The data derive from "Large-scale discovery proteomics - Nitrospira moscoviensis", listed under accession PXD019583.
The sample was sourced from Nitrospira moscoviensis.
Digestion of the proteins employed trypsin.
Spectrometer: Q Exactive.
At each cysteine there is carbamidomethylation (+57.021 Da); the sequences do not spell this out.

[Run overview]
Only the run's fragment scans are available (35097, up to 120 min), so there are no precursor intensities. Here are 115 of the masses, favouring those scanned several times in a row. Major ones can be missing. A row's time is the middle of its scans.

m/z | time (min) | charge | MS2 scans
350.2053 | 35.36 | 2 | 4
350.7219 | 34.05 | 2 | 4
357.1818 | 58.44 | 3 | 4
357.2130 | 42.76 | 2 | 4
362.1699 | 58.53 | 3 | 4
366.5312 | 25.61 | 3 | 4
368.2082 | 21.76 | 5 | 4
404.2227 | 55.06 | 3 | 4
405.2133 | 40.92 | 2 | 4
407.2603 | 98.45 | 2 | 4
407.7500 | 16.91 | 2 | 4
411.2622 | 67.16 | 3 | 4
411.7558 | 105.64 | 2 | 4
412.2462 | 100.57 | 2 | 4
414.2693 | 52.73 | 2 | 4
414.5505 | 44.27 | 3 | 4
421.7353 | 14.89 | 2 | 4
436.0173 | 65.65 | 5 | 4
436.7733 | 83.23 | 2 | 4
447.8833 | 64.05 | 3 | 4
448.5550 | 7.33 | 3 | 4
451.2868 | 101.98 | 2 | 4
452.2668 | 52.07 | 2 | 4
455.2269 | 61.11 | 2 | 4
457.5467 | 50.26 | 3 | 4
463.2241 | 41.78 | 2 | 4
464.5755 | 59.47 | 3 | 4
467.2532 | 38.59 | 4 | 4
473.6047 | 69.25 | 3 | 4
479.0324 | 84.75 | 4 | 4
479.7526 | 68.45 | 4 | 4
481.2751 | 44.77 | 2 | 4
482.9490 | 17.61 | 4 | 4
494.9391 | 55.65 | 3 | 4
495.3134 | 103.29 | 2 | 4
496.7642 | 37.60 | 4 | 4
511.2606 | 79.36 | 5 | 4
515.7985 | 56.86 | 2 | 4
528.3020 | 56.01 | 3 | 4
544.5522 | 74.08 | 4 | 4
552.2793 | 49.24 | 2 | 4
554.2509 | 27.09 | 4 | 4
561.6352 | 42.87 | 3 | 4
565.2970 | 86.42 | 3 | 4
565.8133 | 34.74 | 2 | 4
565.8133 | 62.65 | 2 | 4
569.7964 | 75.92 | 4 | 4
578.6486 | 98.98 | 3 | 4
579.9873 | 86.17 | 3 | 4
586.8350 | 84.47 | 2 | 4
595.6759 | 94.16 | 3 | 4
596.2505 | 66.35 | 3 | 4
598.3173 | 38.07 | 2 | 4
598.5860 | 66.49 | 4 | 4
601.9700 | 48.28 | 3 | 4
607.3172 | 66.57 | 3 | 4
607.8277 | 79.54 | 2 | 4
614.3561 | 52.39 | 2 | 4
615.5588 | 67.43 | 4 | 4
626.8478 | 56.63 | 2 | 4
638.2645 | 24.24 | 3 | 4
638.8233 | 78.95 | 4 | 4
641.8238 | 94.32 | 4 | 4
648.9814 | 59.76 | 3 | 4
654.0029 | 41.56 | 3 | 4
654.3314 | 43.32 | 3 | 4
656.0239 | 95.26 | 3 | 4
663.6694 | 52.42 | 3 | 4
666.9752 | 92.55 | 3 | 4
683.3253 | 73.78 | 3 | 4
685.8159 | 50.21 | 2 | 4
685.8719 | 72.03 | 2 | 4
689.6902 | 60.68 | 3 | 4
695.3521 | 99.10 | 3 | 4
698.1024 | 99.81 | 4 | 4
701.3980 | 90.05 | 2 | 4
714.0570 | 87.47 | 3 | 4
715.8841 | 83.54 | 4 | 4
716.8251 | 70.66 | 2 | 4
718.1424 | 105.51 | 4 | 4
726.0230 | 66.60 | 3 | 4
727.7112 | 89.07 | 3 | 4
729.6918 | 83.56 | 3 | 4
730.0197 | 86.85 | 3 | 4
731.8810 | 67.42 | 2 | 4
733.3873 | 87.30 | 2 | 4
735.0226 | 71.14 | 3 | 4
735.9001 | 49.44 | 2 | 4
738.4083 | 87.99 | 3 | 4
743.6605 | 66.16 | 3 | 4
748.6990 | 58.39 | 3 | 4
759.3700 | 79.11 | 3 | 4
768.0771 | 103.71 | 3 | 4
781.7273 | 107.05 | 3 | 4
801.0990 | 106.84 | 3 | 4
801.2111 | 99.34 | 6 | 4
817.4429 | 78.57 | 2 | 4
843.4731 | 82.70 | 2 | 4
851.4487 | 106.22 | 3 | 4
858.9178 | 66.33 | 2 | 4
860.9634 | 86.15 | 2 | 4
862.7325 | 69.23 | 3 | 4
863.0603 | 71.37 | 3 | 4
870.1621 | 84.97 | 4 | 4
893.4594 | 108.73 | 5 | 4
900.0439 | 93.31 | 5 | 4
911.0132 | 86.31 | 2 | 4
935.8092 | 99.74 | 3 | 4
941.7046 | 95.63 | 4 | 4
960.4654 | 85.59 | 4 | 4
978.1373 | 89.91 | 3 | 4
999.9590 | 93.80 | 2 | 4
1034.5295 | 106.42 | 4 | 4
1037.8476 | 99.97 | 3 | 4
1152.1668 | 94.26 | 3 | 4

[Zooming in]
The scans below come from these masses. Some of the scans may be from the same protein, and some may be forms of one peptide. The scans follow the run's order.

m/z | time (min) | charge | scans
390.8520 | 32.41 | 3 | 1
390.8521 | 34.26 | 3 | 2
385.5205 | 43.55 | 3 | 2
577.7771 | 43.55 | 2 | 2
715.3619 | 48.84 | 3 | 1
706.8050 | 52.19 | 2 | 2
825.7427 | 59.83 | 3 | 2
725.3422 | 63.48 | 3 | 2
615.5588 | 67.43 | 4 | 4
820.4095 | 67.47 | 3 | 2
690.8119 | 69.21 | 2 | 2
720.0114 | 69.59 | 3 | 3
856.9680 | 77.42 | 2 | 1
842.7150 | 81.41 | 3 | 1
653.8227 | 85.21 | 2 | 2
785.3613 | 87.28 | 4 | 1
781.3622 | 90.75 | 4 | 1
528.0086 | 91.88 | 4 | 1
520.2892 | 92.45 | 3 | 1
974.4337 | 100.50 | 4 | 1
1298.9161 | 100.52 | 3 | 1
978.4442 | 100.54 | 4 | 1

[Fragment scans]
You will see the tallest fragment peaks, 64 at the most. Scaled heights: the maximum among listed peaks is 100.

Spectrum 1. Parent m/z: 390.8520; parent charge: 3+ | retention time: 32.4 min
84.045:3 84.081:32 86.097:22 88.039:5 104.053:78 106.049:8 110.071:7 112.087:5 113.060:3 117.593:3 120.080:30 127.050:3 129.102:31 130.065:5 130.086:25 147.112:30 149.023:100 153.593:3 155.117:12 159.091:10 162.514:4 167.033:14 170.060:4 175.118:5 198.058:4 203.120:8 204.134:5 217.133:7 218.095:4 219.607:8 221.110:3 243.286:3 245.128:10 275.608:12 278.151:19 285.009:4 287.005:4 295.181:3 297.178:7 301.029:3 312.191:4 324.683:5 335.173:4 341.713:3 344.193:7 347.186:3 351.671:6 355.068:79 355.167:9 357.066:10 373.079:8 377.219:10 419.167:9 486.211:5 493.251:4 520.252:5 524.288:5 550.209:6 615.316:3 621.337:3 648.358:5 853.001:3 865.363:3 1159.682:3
Peak assignments:
147.112: y1 +K
278.151: y2 +M
377.219: y3 +V
524.288: y4 +F
621.337: y5 +P
520.252: y8²⁺ +M(+15.99)RD
218.095: b3²⁺ +MM(+15.99)R
550.209: b4 +D
275.608: b4²⁺
129.102: y1-H2O
130.086: y1-NH3
486.211: b4-CH4SO
344.193: PFV internal
419.167: M(+15.99)RD internal
84.081: imm K-NH3
88.039: imm D
104.053: imm M
112.087: imm R-NH3
120.080: imm F
Candidate: MM(+15.99)RDPFVMK, high; or M(+15.99)MRDPFVMK, very low
Too few site-determining ions to place the modification firmly.
From: Pyruvate:ferredoxin oxidoreductase alpha subunit (porA, A0A0K2G8Q9)

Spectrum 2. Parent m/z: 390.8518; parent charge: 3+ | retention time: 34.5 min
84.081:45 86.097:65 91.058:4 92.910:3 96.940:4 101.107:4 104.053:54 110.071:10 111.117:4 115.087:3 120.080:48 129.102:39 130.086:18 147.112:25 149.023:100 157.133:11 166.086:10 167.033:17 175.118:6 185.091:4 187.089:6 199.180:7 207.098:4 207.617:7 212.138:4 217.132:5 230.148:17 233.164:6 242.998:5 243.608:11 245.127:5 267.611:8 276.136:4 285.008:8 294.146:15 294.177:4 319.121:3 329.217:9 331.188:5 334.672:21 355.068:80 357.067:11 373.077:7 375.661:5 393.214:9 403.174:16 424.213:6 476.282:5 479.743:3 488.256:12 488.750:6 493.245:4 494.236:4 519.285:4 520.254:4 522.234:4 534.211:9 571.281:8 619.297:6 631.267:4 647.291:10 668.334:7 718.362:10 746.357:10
Peak assignments:
147.112: y1 +K
294.146: y2 +M(+15.99)
393.214: y3 +V
520.254: y8²⁺
534.211: b4
267.611: b4²⁺
631.267: b5 +P
129.102: y1-H2O
130.086: y1-NH3
230.148: y2-CH4SO
276.136: y2-H2O
329.217: y3-CH4SO
476.282: y4-CH4SO
488.256: y8-CH4SO²⁺
403.174: MRD internal
84.081: imm K-NH3
101.107: imm K
104.053: imm M
120.080: imm F
Candidate: MMRDPFVM(+15.99)K, very high
From: Pyruvate:ferredoxin oxidoreductase alpha subunit (porA, A0A0K2G8Q9)

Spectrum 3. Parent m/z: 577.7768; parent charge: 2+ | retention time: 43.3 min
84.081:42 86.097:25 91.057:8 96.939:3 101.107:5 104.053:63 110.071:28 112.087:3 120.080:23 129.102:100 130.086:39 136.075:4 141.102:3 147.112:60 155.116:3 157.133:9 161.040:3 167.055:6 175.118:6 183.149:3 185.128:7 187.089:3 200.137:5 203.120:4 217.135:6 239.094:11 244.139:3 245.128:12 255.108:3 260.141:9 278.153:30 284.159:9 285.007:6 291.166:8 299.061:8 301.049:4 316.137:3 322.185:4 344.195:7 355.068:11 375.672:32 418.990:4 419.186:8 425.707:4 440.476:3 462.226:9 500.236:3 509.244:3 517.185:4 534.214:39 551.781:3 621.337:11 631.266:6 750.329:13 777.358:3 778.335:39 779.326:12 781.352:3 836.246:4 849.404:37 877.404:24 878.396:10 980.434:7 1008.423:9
Relative to scan 2, this peptide measures about 15.99 Da lighter. The peaks in common include scan 2's b4, b5 and y1. Moved by the same mass: scan 2's y2 to 278.153.
Peak assignments:
147.112: y1 +K
278.153: y2 +M
621.337: y5 +PFV
419.186: b3 +MMR
534.214: b4 +D
631.266: b5 +P
316.137: b5²⁺
778.335: b6 +F
877.404: b7 +V
129.102: y1-H2O
130.086: y1-NH3
260.141: y2-H2O
517.185: b4-NH3
849.404: a7
344.195: PFV internal
84.081: imm K-NH3
101.107: imm K
104.053: imm M
112.087: imm R-NH3
120.080: imm F
Candidate: MMRDPFVMK, very high
From: Pyruvate:ferredoxin oxidoreductase alpha subunit (porA, A0A0K2G8Q9)

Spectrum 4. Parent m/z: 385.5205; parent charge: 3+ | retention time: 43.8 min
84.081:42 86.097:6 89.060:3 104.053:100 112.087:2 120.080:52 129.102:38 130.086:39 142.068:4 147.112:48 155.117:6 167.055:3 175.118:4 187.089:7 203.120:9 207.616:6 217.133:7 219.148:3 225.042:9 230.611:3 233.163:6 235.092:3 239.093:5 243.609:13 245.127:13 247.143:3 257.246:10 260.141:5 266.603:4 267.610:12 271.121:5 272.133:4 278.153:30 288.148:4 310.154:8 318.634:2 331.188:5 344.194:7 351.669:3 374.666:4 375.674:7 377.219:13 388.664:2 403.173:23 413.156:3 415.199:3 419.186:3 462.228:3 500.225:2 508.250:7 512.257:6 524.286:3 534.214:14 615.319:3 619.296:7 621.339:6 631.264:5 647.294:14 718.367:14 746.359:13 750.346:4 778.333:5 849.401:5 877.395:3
The same neutral mass as scan 3, at another charge and at about the same time. Shared peaks include scan 3's b3, b4, b5, b6, b7, y1, y2 and y5.
Peak assignments:
147.112: y1 +K
278.153: y2 +M
377.219: y3 +V
524.286: y4 +F
621.339: y5 +P
512.257: y8²⁺ +MRD
419.186: b3 +MMR
534.214: b4 +D
267.610: b4²⁺
631.264: b5 +P
778.333: b6 +F
877.395: b7 +V
129.102: y1-H2O
130.086: y1-NH3
260.141: y2-H2O
235.092: a2
849.401: a7
217.133: PF-CO internal
219.148: FV-CO internal
245.127: PF internal
247.143: FV internal
272.133: RD internal
288.148: MR internal
344.194: PFV internal
403.173: MRD internal
500.225: MRDP internal
84.081: imm K-NH3
104.053: imm M
112.087: imm R-NH3
120.080: imm F
Candidate: MMRDPFVMK, very high
From: Pyruvate:ferredoxin oxidoreductase alpha subunit (porA, A0A0K2G8Q9)

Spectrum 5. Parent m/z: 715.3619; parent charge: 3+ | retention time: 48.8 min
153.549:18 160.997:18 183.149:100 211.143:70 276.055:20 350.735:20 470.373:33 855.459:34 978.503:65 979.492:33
Peak assignments:
855.459: y16²⁺
979.492: y18²⁺ +FT
Candidate: WFTDESKMFAEGIGITALK, very low
From: Uncharacterized protein (NITMOv2_1370, A0A0K2GB31), if the peptide is right

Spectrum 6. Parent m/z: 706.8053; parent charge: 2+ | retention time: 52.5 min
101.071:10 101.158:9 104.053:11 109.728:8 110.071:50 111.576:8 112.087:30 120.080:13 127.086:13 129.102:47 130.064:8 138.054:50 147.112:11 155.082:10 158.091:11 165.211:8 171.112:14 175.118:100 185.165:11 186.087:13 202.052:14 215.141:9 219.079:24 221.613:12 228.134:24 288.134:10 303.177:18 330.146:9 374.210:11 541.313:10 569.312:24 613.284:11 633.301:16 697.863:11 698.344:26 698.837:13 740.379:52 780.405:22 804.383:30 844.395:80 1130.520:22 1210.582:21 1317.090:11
Peak assignments:
175.118: y1 +R
303.177: y3 +GA
374.210: y4 +A
804.383: y7 +PM(+15.99)W
219.079: b2 +AM(+15.99)
158.091: y1-NH3
740.379: y7-CH4SO
155.082: b2-CH4SO
104.053: imm M
112.087: imm R-NH3
120.080: imm F
Candidate: AM(+15.99)ENFPM(+15.99)WAGAR, high
From: Pyruvate:ferredoxin oxidoreductase alpha subunit (porA, A0A0K2G8Q9)

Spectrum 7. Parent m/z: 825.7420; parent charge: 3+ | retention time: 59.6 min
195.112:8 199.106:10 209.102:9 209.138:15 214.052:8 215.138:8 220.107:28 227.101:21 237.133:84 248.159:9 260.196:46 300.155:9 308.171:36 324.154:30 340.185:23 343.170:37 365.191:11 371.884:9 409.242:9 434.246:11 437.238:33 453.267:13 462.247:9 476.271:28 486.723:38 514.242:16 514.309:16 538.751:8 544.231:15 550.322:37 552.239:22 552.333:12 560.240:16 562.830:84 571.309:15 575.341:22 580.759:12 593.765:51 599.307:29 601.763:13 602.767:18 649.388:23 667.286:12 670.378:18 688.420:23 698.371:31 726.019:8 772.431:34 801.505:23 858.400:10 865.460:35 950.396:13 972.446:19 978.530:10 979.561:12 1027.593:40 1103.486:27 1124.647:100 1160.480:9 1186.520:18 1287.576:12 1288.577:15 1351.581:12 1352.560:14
Peak assignments:
260.196: y2 +IK
476.271: y4 +SE
575.341: y5 +V
688.420: y6 +I
801.505: y7 +I
1027.593: y9 +PE
514.309: y9²⁺
1124.647: y10 +P
562.830: y10²⁺
237.133: b2 +VH
308.171: b3 +A
365.191: b4 +G
462.247: b5 +P
599.307: b6 +H
300.155: b6²⁺
698.371: b7 +V
858.400: b8 +C
972.446: b10 +GG
486.723: b10²⁺
1103.486: b11 +M
552.239: b11²⁺
602.767: b12²⁺ +T
1351.581: b13 +M(+15.99)
1186.520: b12-H2O
593.765: b12-H2O²⁺
1287.576: b13-CH4SO
667.286: b13-H2O²⁺
209.138: a2
571.309: a6
670.378: a7
195.112: PP internal
199.106: PE-CO internal
209.102: HA internal
227.101: PE internal
324.154: PPE internal
340.185: PEI internal
437.238: PPEI internal
453.267: PEII internal
550.322: PPEII internal
649.388: PPEIIV internal
1288.577: b13-CH4SO isotope
Candidate: VHAGPHVCGGMTM(+15.99)PPEIIVSEIK, very high
From: Pyruvate:ferredoxin oxidoreductase alpha subunit (porA, A0A0K2G8Q9)

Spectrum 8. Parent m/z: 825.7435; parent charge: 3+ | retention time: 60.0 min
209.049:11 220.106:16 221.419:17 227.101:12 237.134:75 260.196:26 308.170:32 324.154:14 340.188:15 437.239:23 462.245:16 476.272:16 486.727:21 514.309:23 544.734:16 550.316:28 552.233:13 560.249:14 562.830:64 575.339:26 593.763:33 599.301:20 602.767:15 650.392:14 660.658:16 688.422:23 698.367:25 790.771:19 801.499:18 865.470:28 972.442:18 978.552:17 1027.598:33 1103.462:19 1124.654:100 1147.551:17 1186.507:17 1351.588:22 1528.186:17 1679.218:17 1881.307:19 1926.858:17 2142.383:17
The same precursor as scan 7 and at about the same time. Recurring here: scan 7's y4, y5, y6, y7, y9, y9²⁺, y10 and y10²⁺.
Peak assignments:
260.196: y2 +IK
476.272: y4 +SE
575.339: y5 +V
688.422: y6 +I
801.499: y7 +I
1027.598: y9 +PE
514.309: y9²⁺
1124.654: y10 +P
562.830: y10²⁺
237.134: b2 +VH
308.170: b3 +A
462.245: b5 +GP
599.301: b6 +H
698.367: b7 +V
972.442: b10 +CGG
486.727: b10²⁺
602.767: b12²⁺ +MT
1186.507: b12-H2O
593.763: b12-H2O²⁺
227.101: PE internal
324.154: PPE internal
340.188: PEI internal
437.239: PPEI internal
Candidate: VHAGPHVCGGMTM(+15.99)PPEIIVSEIK, moderate; or VHAGPHVCGGM(+15.99)TMPPEIIVSEIK, very low
Too few site-determining ions to place the modification firmly.
From: Pyruvate:ferredoxin oxidoreductase alpha subunit (porA, A0A0K2G8Q9)

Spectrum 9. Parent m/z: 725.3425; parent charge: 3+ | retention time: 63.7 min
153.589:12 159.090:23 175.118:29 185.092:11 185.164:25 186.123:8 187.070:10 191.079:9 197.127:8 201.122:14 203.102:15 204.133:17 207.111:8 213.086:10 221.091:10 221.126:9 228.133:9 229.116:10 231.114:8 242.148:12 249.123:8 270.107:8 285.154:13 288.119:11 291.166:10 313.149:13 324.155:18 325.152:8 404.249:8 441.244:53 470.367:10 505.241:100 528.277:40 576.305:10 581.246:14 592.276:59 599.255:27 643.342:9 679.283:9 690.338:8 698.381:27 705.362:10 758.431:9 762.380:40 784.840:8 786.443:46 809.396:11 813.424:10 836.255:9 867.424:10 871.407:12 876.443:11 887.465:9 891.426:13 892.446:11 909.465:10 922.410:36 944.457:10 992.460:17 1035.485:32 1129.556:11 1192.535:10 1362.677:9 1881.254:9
Peak assignments:
204.133: y2 +GK
505.241: y5 +PGM(+15.99)
592.276: y6 +S
705.362: y7 +I
762.380: y8 +G
891.426: y9 +E
992.460: y10 +T
599.255: b5
922.410: b8 +PPE
1035.485: b9 +I
186.123: y2-H2O
441.244: y5-CH4SO
528.277: y6-CH4SO
698.381: y8-CH4SO
581.246: b5-H2O
270.107: TEG-H2O internal
288.119: TEG internal
324.155: PPE internal
159.090: imm W
Candidate: WSHTSPPEIFTEGISPGM(+15.99)GK, very high
From: Uncharacterized protein (NITMOv2_1370, A0A0K2GB31)

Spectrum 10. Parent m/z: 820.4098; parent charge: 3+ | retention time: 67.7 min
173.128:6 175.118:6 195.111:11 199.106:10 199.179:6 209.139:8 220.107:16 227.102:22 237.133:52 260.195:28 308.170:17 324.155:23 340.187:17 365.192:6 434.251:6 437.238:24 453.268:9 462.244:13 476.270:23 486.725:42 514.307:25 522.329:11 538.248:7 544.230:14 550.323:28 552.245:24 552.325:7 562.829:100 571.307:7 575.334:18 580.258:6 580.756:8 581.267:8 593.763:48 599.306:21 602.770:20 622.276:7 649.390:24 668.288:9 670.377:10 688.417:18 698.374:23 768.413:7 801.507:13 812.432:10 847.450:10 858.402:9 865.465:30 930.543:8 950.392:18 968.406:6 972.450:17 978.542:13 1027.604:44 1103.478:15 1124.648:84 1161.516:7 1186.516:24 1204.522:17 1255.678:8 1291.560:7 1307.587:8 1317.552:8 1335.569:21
Compared with scan 7, the neutral mass is about 16.00 Da lighter. Recurring here: scan 7's y4, y5, y6, y7, y9, y9²⁺, y10 and y10²⁺. Shifted by that mass: that scan's b13 to 1335.569.
Peak assignments:
260.195: y2 +IK
476.270: y4 +SE
575.334: y5 +V
688.417: y6 +I
801.507: y7 +I
930.543: y8 +E
1027.604: y9 +P
514.307: y9²⁺
1124.648: y10 +P
562.829: y10²⁺
1255.678: y11 +M
237.133: b2 +VH
308.170: b3 +A
365.192: b4 +G
462.244: b5 +P
599.306: b6 +H
698.374: b7 +V
858.402: b8 +C
972.450: b10 +GG
486.725: b10²⁺
1103.478: b11 +M
552.245: b11²⁺
1204.522: b12 +T
602.770: b12²⁺
1335.569: b13 +M
668.288: b13²⁺
1186.516: b12-H2O
593.763: b12-H2O²⁺
1317.552: b13-H2O
209.139: a2
434.251: a5
571.307: a6
670.377: a7
195.111: PP internal
199.106: PE-CO internal
227.102: PE internal
324.155: PPE internal
340.187: PEI internal
437.238: PPEI internal
453.268: PEII internal
550.323: PPEII internal
649.390: PPEIIV internal
Candidate: VHAGPHVCGGMTMPPEIIVSEIK, very high
From: Pyruvate:ferredoxin oxidoreductase alpha subunit (porA, A0A0K2G8Q9)

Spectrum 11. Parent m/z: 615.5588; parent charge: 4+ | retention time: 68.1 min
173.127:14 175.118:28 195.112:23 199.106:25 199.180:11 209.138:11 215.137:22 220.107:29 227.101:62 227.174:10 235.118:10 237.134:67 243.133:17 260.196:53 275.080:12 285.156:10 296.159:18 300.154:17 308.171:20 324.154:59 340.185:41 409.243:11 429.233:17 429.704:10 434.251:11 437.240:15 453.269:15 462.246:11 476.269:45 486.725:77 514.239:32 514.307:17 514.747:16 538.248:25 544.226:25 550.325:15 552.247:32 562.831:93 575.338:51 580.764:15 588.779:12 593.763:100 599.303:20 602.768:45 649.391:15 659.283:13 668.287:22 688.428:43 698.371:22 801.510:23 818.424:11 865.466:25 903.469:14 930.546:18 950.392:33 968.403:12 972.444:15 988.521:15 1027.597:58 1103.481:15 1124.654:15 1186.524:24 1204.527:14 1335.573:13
Same neutral mass as scan 10, in a different charge state and at about the same time. The peaks in common include that scan's y5, y6, y7, y8, y9, y9²⁺, y10 and y10²⁺.
Peak assignments:
260.196: y2 +IK
476.269: y4 +SE
575.338: y5 +V
688.428: y6 +I
801.510: y7 +I
930.546: y8 +E
1027.597: y9 +P
514.307: y9²⁺
1124.654: y10 +P
562.831: y10²⁺
237.134: b2 +VH
308.171: b3 +A
462.246: b5 +GP
599.303: b6 +H
300.154: b6²⁺
698.371: b7 +V
429.704: b8²⁺ +C
972.444: b10 +GG
486.725: b10²⁺
1103.481: b11 +M
552.247: b11²⁺
1204.527: b12 +T
602.768: b12²⁺
1335.573: b13 +M
668.287: b13²⁺
1186.524: b12-H2O
593.763: b12-H2O²⁺
659.283: b13-H2O²⁺
209.138: a2
434.251: a5
195.112: PP internal
199.106: PE-CO internal
199.180: II-CO internal
215.137: EI-CO internal
227.101: PE internal
227.174: II internal
235.118: PH internal
243.133: EI internal
275.080: CGG internal
324.154: PPE internal
340.185: PEI internal
429.233: IVSE internal
437.240: PPEI internal
453.269: PEII internal
550.325: PPEII internal
649.391: PPEIIV internal
Candidate: VHAGPHVCGGMTMPPEIIVSEIK, very high
From: Pyruvate:ferredoxin oxidoreductase alpha subunit (porA, A0A0K2G8Q9)

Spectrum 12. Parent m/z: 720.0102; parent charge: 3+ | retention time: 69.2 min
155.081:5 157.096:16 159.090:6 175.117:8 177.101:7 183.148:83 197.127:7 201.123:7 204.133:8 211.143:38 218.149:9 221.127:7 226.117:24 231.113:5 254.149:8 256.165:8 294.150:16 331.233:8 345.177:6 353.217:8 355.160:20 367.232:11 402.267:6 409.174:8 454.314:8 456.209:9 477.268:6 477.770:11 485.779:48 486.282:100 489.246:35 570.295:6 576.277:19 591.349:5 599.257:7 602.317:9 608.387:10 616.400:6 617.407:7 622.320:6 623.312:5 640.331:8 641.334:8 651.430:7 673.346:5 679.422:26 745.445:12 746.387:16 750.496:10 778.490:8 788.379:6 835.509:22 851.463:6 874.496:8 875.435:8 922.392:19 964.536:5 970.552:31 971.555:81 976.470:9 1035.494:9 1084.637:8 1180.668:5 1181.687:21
Relative to scan 9, this peptide measures about 16.00 Da lighter. Shared peaks include that scan's b5, b8, b9 and y2. Moved by the same mass: scan 9's y5 to 489.246, y6 to 576.277, y8 to 746.387, y9 to 875.435, y10 to 976.470.
Peak assignments:
204.133: y2 +GK
489.246: y5 +PGM
576.277: y6 +S
746.387: y8 +GI
875.435: y9 +E
976.470: y10 +T
599.257: b5
922.392: b8 +PPE
1035.494: b9 +I
159.090: imm W
Candidate: WSHTSPPEIFTEGISPGMGK, high
From: Uncharacterized protein (NITMOv2_1370, A0A0K2GB31)
Further peaks fit a co-eluting peptide: VGVPLPQETLALAK/2 at m/z 718.43, with b2 157.096, y2 218.149, b3 256.165, y3 331.233, b4 353.217, y4 402.267, y6 616.400, y7 745.445, y9 970.552

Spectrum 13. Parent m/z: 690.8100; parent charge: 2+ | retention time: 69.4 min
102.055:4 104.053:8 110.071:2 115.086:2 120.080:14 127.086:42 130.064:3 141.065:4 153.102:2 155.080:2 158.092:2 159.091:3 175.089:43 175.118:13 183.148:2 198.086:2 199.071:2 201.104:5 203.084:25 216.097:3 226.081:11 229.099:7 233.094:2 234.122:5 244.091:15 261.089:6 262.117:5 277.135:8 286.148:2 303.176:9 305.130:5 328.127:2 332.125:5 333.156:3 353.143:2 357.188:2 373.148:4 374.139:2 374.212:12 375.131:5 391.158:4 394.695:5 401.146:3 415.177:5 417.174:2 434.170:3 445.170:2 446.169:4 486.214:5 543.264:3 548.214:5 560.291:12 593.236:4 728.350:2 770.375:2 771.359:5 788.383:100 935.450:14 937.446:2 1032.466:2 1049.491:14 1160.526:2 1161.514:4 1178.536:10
Against scan 6, this peptide measures about 31.99 Da lighter. Recurring here: scan 6's y1, y3 and y4.
Peak assignments:
175.118: y1 +R
303.176: y3 +GA
374.212: y4 +A
560.291: y5 +W
788.383: y7 +PM
394.695: y7²⁺
935.450: y8 +F
1049.491: y9 +N
1178.536: y10 +E
203.084: b2 +AM
332.125: b3 +E
446.169: b4 +N
593.236: b5 +F
158.092: y1-NH3
286.148: y3-NH3
357.188: y4-NH3
543.264: y5-NH3
771.359: y7-NH3
1032.466: y9-NH3
1160.526: y10-H2O
1161.514: y10-NH3
175.089: a2
201.104: PM-CO internal
216.097: EN-CO internal
226.081: EN-H2O internal
229.099: PM internal
233.094: ME-CO internal
234.122: NF-CO internal
244.091: EN internal
261.089: ME internal
262.117: NF internal
373.148: ENF-H2O internal
375.131: MEN internal
391.158: ENF internal
415.177: PMW internal
486.214: PMWA internal
102.055: imm E
104.053: imm M
120.080: imm F
159.091: imm W
Candidate: AMENFPMWAGAR, very high
From: Pyruvate:ferredoxin oxidoreductase alpha subunit (porA, A0A0K2G8Q9)

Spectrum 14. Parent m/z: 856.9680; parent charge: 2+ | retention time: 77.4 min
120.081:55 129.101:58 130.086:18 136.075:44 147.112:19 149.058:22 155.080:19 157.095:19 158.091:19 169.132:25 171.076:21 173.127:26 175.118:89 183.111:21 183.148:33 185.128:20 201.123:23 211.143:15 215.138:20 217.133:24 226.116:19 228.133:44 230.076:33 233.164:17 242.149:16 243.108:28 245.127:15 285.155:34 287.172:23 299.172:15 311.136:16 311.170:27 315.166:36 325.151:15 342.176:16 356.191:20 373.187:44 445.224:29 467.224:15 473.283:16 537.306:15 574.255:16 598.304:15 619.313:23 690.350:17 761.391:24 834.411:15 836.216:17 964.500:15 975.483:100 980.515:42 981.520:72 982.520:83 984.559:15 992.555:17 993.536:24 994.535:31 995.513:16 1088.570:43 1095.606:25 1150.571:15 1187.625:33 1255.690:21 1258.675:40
Peak assignments:
175.118: y1 +R
473.283: y4 +AVQ
975.483: y8
1088.570: y9 +I
1187.625: y10 +V
1258.675: y11 +A
228.133: b2 +LN
285.155: b3 +G
356.191: b4 +A
158.091: y1-NH3
242.149: AVA internal
243.108: NGA internal
299.172: AVQ internal
342.176: NGAV internal
120.081: imm F
Candidate: LNGAVAVIPFEEAVQR, very high
From: Putative Regulatory protein, MerR family (NITMOv2_0130, A0A0K2G6L3)

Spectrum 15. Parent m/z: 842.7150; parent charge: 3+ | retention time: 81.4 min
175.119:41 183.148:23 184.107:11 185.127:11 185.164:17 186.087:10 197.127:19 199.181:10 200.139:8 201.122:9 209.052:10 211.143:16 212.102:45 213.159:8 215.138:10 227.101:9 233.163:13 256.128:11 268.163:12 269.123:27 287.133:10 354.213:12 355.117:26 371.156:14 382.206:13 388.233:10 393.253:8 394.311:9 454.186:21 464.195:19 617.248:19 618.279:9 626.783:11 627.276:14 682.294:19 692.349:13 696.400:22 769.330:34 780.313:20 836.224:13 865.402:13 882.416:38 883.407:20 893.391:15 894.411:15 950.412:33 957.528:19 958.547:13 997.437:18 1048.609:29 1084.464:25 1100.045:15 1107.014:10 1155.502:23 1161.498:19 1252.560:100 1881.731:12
Peak assignments:
175.119: y1 +R
464.195: y3 +CE
682.294: y5 +AF
769.330: y6 +S
882.416: y7 +L
997.437: y8 +D
1084.464: y9 +S
1155.502: y10 +A
1252.560: y11 +P
626.783: y11²⁺
355.117: b3 +GCH
454.186: b4 +V
617.248: b5 +Y
780.313: b6 +Y
893.391: b7 +L
950.412: b8 +G
1161.498: b10 +PN
287.133: y2-NH3
618.279: y11-NH3²⁺
865.402: a7
183.148: LP-CO internal
184.107: PN-CO internal
201.122: LS internal
211.143: LP internal
212.102: PN internal
256.128: PAS internal
268.163: LGP internal
269.123: GPN internal
371.156: PASD internal
382.206: LGPN internal
Candidate: GCHVYYLGPNLPASDLSAFCER, high
From: Putative Regulatory protein, MerR family (NITMOv2_0130, A0A0K2G6L3)

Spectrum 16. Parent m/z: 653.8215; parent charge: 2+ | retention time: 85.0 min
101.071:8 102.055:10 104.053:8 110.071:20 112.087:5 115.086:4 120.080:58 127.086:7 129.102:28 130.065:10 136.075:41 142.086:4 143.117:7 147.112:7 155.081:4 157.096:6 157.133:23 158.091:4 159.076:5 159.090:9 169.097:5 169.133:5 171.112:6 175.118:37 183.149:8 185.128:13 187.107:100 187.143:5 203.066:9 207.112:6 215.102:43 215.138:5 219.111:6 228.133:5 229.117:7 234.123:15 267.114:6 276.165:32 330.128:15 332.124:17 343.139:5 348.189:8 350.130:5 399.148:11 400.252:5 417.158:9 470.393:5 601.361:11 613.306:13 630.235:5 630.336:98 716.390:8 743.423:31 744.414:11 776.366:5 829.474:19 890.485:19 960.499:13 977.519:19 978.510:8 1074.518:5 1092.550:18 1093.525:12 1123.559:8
Peak assignments:
175.118: y1 +R
630.336: y5
743.423: y6 +L
890.485: y7 +F
977.519: y8 +S
1092.550: y9 +D
215.102: b2 +DV
330.128: b3 +D
417.158: b4 +S
158.091: y1-NH3
613.306: y5-NH3
960.499: y8-NH3
399.148: b4-H2O
187.107: a2
203.066: DS internal
228.133: NL internal
332.124: DSF-H2O internal
348.189: SFL internal
350.130: DSF internal
104.053: imm M
112.087: imm R-NH3
120.080: imm F
Candidate: DVDSFLPMNLR, very high
From: Uncharacterized protein (NITMOv2_1370, A0A0K2GB31)

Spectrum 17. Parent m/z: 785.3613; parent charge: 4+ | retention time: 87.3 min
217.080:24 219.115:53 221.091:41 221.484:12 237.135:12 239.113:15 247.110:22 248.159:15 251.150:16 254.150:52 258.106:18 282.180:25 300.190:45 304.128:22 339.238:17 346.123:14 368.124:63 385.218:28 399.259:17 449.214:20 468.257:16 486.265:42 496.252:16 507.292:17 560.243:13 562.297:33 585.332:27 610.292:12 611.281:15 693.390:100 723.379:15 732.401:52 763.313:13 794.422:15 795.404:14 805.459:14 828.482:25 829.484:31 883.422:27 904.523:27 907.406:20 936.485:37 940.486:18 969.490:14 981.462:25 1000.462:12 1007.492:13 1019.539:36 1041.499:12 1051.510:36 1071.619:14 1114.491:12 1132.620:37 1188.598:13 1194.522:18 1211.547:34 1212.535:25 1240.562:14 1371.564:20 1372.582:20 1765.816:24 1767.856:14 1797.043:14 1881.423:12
Peak assignments:
248.159: y2 +TK
385.218: y3 +H
486.265: y4 +T
585.332: y5 +V
732.401: y6 +F
936.485: y8 +GF
1051.510: y9 +D
1211.547: y10 +C
1371.564: y11 +C
1765.816: y15
883.422: y15²⁺
221.091: b2 +GY
368.124: b3 +M(+15.99)
1767.856: b16
468.257: y4-H2O
1194.522: y10-NH3
304.128: b3-CH4SO
282.180: PLA internal
346.123: SEE internal
449.214: PDVH internal
562.297: PDVHL internal
Candidate: GYM(+15.99)VSEEPDVHLPLALCCDGFFVTHTK, high
From: Pyruvate:ferredoxin oxidoreductase alpha subunit (porA, A0A0K2G8Q9)

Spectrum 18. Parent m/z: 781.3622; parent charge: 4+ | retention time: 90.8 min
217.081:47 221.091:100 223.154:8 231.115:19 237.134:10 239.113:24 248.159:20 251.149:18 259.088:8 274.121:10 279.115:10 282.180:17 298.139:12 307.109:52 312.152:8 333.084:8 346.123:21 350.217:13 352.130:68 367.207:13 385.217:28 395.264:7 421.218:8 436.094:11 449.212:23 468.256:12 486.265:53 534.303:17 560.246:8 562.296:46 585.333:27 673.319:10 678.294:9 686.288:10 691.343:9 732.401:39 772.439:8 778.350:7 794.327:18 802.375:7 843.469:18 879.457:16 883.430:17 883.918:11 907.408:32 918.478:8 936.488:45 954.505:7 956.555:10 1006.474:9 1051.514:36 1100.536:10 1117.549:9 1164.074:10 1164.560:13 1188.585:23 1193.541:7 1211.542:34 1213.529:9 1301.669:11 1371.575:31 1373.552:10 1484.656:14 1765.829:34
Relative to scan 17, the neutral mass is about 16.00 Da lighter. The peaks in common include that scan's y4, y5, y6, y8, y9, y10, y11 and y15. Shifted by that mass: that scan's b3 to 352.130.
Peak assignments:
248.159: y2 +TK
385.217: y3 +H
486.265: y4 +T
585.333: y5 +V
732.401: y6 +F
936.488: y8 +GF
1051.514: y9 +D
1211.542: y10 +C
1371.575: y11 +C
686.288: y11²⁺
1484.656: y12 +L
778.350: y13²⁺ +A
1765.829: y15 +PL
221.091: b2 +GY
352.130: b3 +M
367.207: y3-H2O
468.256: y4-H2O
918.478: y8-H2O
1193.541: y10-H2O
217.081: SE internal
223.154: HL-CO internal
231.115: MV internal
237.134: VH internal
239.113: TH internal
251.149: HL internal
274.121: LC internal
282.180: PLA internal
312.152: PDV internal
333.084: CDG internal
346.123: SEE internal
350.217: VHL internal
395.264: LPLA internal
436.094: CCD internal
449.212: PDVH internal
562.296: PDVHL internal
Candidate: GYMVSEEPDVHLPLALCCDGFFVTHTK, very high
From: Pyruvate:ferredoxin oxidoreductase alpha subunit (porA, A0A0K2G8Q9)

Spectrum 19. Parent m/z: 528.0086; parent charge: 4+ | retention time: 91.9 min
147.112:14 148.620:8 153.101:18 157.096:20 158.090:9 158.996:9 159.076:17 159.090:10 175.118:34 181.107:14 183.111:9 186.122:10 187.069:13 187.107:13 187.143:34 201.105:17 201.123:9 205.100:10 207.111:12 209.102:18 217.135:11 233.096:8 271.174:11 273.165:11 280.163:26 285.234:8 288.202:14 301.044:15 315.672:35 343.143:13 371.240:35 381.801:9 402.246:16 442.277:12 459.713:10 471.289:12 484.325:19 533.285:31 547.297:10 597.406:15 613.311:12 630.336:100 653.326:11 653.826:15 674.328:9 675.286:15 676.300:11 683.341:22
Peak assignments:
175.118: y1 +R
288.202: y2 +L
402.246: y3 +N
533.285: y4 +M
630.336: y5 +P
315.672: y5²⁺
653.826: y11²⁺
209.102: b2 +HA
675.286: b6
459.713: b8²⁺ +KD
158.090: y1-NH3
271.174: y2-NH3
613.311: y5-NH3
181.107: a2
159.076: AD-CO internal
187.069: AD internal
343.143: PMN internal
Candidate: HADGFFKDVDSFLPMNLR, very high
From: Uncharacterized protein (NITMOv2_1370, A0A0K2GB31)

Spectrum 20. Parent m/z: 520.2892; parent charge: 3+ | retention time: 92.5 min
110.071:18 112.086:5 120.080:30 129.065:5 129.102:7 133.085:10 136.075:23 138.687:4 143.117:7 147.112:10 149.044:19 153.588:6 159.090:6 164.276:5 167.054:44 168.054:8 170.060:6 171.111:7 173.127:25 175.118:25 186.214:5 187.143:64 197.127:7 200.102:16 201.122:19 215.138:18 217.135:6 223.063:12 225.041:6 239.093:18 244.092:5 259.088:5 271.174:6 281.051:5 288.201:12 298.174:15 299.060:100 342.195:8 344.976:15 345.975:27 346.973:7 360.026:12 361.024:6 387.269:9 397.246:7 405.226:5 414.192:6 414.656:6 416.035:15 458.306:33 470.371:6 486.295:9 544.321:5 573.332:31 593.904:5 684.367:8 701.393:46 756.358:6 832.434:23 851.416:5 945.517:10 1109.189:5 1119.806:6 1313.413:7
Peak assignments:
175.118: y1 +R
288.201: y2 +I
387.269: y3 +V
458.306: y4 +A
573.332: y5 +D
701.393: y6 +Q
832.434: y7 +M
945.517: y8 +L
215.138: b2 +TL
486.295: b5 +TVA
271.174: y2-NH3
684.367: y6-NH3
342.195: y6-H2O²⁺
197.127: b2-H2O
298.174: b3-H2O
397.246: b4-H2O
187.143: a2
112.086: imm R-NH3
Candidate: TLTVAQLMQDAVIR, very high
From: CBS domain-containing protein (NITMOv2_3858, A0A0K2GH08)

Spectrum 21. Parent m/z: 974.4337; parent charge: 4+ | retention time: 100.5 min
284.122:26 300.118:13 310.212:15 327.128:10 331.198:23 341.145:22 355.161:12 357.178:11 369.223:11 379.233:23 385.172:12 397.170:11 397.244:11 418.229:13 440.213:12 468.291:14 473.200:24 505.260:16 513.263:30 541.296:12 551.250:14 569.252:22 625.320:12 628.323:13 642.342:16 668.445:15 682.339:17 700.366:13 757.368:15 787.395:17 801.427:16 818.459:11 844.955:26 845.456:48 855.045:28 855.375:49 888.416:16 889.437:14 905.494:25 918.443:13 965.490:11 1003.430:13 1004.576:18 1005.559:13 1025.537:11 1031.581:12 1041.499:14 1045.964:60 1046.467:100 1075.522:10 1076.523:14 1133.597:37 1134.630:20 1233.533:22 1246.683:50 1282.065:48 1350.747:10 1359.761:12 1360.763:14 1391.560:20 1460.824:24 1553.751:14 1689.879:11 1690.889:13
Peak assignments:
468.291: y4
628.323: y5 +C
757.368: y6 +E
888.416: y7 +M
1003.430: y8 +D
1391.560: y11 +PCM
1045.964: y17²⁺
1233.533: y20²⁺ +PYD
1282.065: y21²⁺ +P
855.045: y21³⁺
541.296: b5
642.342: b6 +T
625.320: b6-NH3
284.122: PAD internal
385.172: TPAD internal
473.200: PPYD internal
855.375: y21³⁺ isotope
1046.467: y17²⁺ isotope
Candidate: DVVNLTPADMCLPPYDPYRSPVPCMDMECPPVR isolated at M+3, high
From: Pyruvate:ferredoxin oxidoreductase alpha subunit (porA, A0A0K2G8Q9)

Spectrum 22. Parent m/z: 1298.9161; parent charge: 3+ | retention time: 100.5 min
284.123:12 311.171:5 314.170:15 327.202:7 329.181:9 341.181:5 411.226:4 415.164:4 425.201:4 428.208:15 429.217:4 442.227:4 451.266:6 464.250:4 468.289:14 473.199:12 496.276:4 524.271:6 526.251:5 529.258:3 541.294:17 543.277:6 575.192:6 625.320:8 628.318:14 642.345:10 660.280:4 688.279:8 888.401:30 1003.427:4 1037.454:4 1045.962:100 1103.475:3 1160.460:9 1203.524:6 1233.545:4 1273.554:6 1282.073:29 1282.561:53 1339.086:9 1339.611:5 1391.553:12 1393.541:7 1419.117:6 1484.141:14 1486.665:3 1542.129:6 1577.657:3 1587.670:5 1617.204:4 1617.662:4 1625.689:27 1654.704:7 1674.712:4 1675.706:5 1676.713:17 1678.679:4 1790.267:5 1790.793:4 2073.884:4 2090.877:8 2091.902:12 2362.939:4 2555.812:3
Peak assignments:
468.289: y4
628.318: y5 +C
888.401: y7 +ME
1003.427: y8 +D
1391.553: y11 +PCM
1587.670: y13 +PV
1674.712: y14 +S
1045.962: y17²⁺ +PYR
1103.475: y18²⁺ +D
1233.545: y20²⁺ +PY
1282.073: y21²⁺ +P
1484.141: y24²⁺ +MCL
1625.689: y27²⁺ +PAD
314.170: b3 +DVV
428.208: b4 +N
541.294: b5 +L
642.345: b6 +T
451.266: y4-NH3
2073.884: y17-NH3
1037.454: y17-NH3²⁺
1273.554: y21-NH3²⁺
1617.204: y27-NH3²⁺
524.271: b5-NH3
625.320: b6-NH3
284.123: PAD internal
311.171: NLT-H2O internal
327.202: VNL internal
329.181: NLT internal
415.164: PADM internal
473.199: PPYD internal
575.192: PADMC internal
688.279: PADMCL internal
1675.706: y14 isotope
1676.713: y14 2nd isotope
Candidate: DVVNLTPADMCLPPYDPYRSPVPCMDMECPPVR isolated at M+3, very high
From: Pyruvate:ferredoxin oxidoreductase alpha subunit (porA, A0A0K2G8Q9)

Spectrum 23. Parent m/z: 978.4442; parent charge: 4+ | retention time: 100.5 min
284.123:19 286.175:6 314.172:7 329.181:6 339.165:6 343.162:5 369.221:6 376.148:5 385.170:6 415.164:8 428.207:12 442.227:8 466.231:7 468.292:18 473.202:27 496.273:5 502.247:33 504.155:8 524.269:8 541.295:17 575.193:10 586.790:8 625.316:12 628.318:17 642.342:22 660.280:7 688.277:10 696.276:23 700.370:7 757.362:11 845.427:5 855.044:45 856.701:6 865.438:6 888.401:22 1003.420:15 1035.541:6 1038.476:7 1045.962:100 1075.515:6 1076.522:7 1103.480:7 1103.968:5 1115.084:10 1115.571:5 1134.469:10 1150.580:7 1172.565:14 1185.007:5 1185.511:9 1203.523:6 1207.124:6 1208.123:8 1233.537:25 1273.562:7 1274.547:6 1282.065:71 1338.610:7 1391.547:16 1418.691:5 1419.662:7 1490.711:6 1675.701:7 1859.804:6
Peak assignments:
468.292: y4
628.318: y5 +C
757.362: y6 +E
888.401: y7 +M
1003.420: y8 +D
1134.469: y9 +M
1391.547: y11 +PC
696.276: y11²⁺
1045.962: y17²⁺
1103.480: y18²⁺ +D
1185.007: y19²⁺ +Y
1233.537: y20²⁺ +P
1282.065: y21²⁺ +P
855.044: y21³⁺
1338.610: y22²⁺ +L
314.172: b3 +DVV
428.207: b4 +N
541.295: b5 +L
642.342: b6 +T
1273.562: y21-NH3²⁺
1675.701: y28-NH3²⁺
524.269: b5-NH3
625.316: b6-NH3
286.175: a3
284.123: PAD internal
329.181: NLT internal
376.148: PYD internal
385.170: TPAD internal
473.202: PPYD internal
504.155: PCMD internal
700.370: PYRSPV internal
1185.511: y19²⁺ isotope
Candidate: DVVNLTPADM(+15.99)CLPPYDPYRSPVPCMDMECPPVR isolated at M+3, high
From: Pyruvate:ferredoxin oxidoreductase alpha subunit (porA, A0A0K2G8Q9)

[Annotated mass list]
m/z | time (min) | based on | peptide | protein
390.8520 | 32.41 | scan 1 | MM(+15.99)RDPFVMK (site uncertain) | porA
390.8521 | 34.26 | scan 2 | MMRDPFVM(+15.99)K | porA
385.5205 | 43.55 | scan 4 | MMRDPFVMK | porA
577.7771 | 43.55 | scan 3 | MMRDPFVMK | porA
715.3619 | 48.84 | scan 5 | WFTDESKMFAEGIGITALK (only a guess) | Uncharacterized protein (A0A0K2GB31), if the peptide is right
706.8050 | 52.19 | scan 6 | AM(+15.99)ENFPM(+15.99)WAGAR | porA
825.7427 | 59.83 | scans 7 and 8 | VHAGPHVCGGMTM(+15.99)PPEIIVSEIK | porA
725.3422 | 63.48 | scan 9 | WSHTSPPEIFTEGISPGM(+15.99)GK | Uncharacterized protein (A0A0K2GB31)
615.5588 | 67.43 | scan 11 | VHAGPHVCGGMTMPPEIIVSEIK | porA
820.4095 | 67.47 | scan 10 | VHAGPHVCGGMTMPPEIIVSEIK | porA
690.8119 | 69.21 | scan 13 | AMENFPMWAGAR | porA
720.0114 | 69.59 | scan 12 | WSHTSPPEIFTEGISPGMGK | Uncharacterized protein (A0A0K2GB31)
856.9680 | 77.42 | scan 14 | LNGAVAVIPFEEAVQR | Putative Regulatory protein, MerR family (A0A0K2G6L3)
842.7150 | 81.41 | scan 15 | GCHVYYLGPNLPASDLSAFCER | Putative Regulatory protein, MerR family (A0A0K2G6L3)
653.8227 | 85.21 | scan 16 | DVDSFLPMNLR | Uncharacterized protein (A0A0K2GB31)
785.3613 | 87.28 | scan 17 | GYM(+15.99)VSEEPDVHLPLALCCDGFFVTHTK | porA
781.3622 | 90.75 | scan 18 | GYMVSEEPDVHLPLALCCDGFFVTHTK | porA
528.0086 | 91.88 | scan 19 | HADGFFKDVDSFLPMNLR | Uncharacterized protein (A0A0K2GB31)
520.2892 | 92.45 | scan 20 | TLTVAQLMQDAVIR | CBS domain-containing protein (A0A0K2GH08)
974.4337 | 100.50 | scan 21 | DVVNLTPADMCLPPYDPYRSPVPCMDMECPPVR isolated at M+3 | porA
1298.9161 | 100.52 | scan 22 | DVVNLTPADMCLPPYDPYRSPVPCMDMECPPVR isolated at M+3 | porA
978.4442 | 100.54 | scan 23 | DVVNLTPADM(+15.99)CLPPYDPYRSPVPCMDMECPPVR isolated at M+3 | porA

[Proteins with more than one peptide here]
- Scans 1, 2, 3, 4, 6, 7, 8, 10, 11, 13, 17, 18, 21, 22 and 23: 5 peptides of Pyruvate:ferredoxin oxidoreductase alpha subunit (porA, A0A0K2G8Q9). These scans cover residues 115-126, 177-245 and 366-388 of its 403 residues.
- Scans 9, 12, 16 and 19: 3 peptides of Uncharacterized protein (NITMOv2_1370, A0A0K2GB31). These scans cover residues 98-135 of its 232 residues. Scan 5 may belong here too.
- Scans 14 and 15: 2 peptides of Putative Regulatory protein, MerR family (NITMOv2_0130, A0A0K2G6L3). These scans cover residues 115-130 and 205-226 of its 306 residues.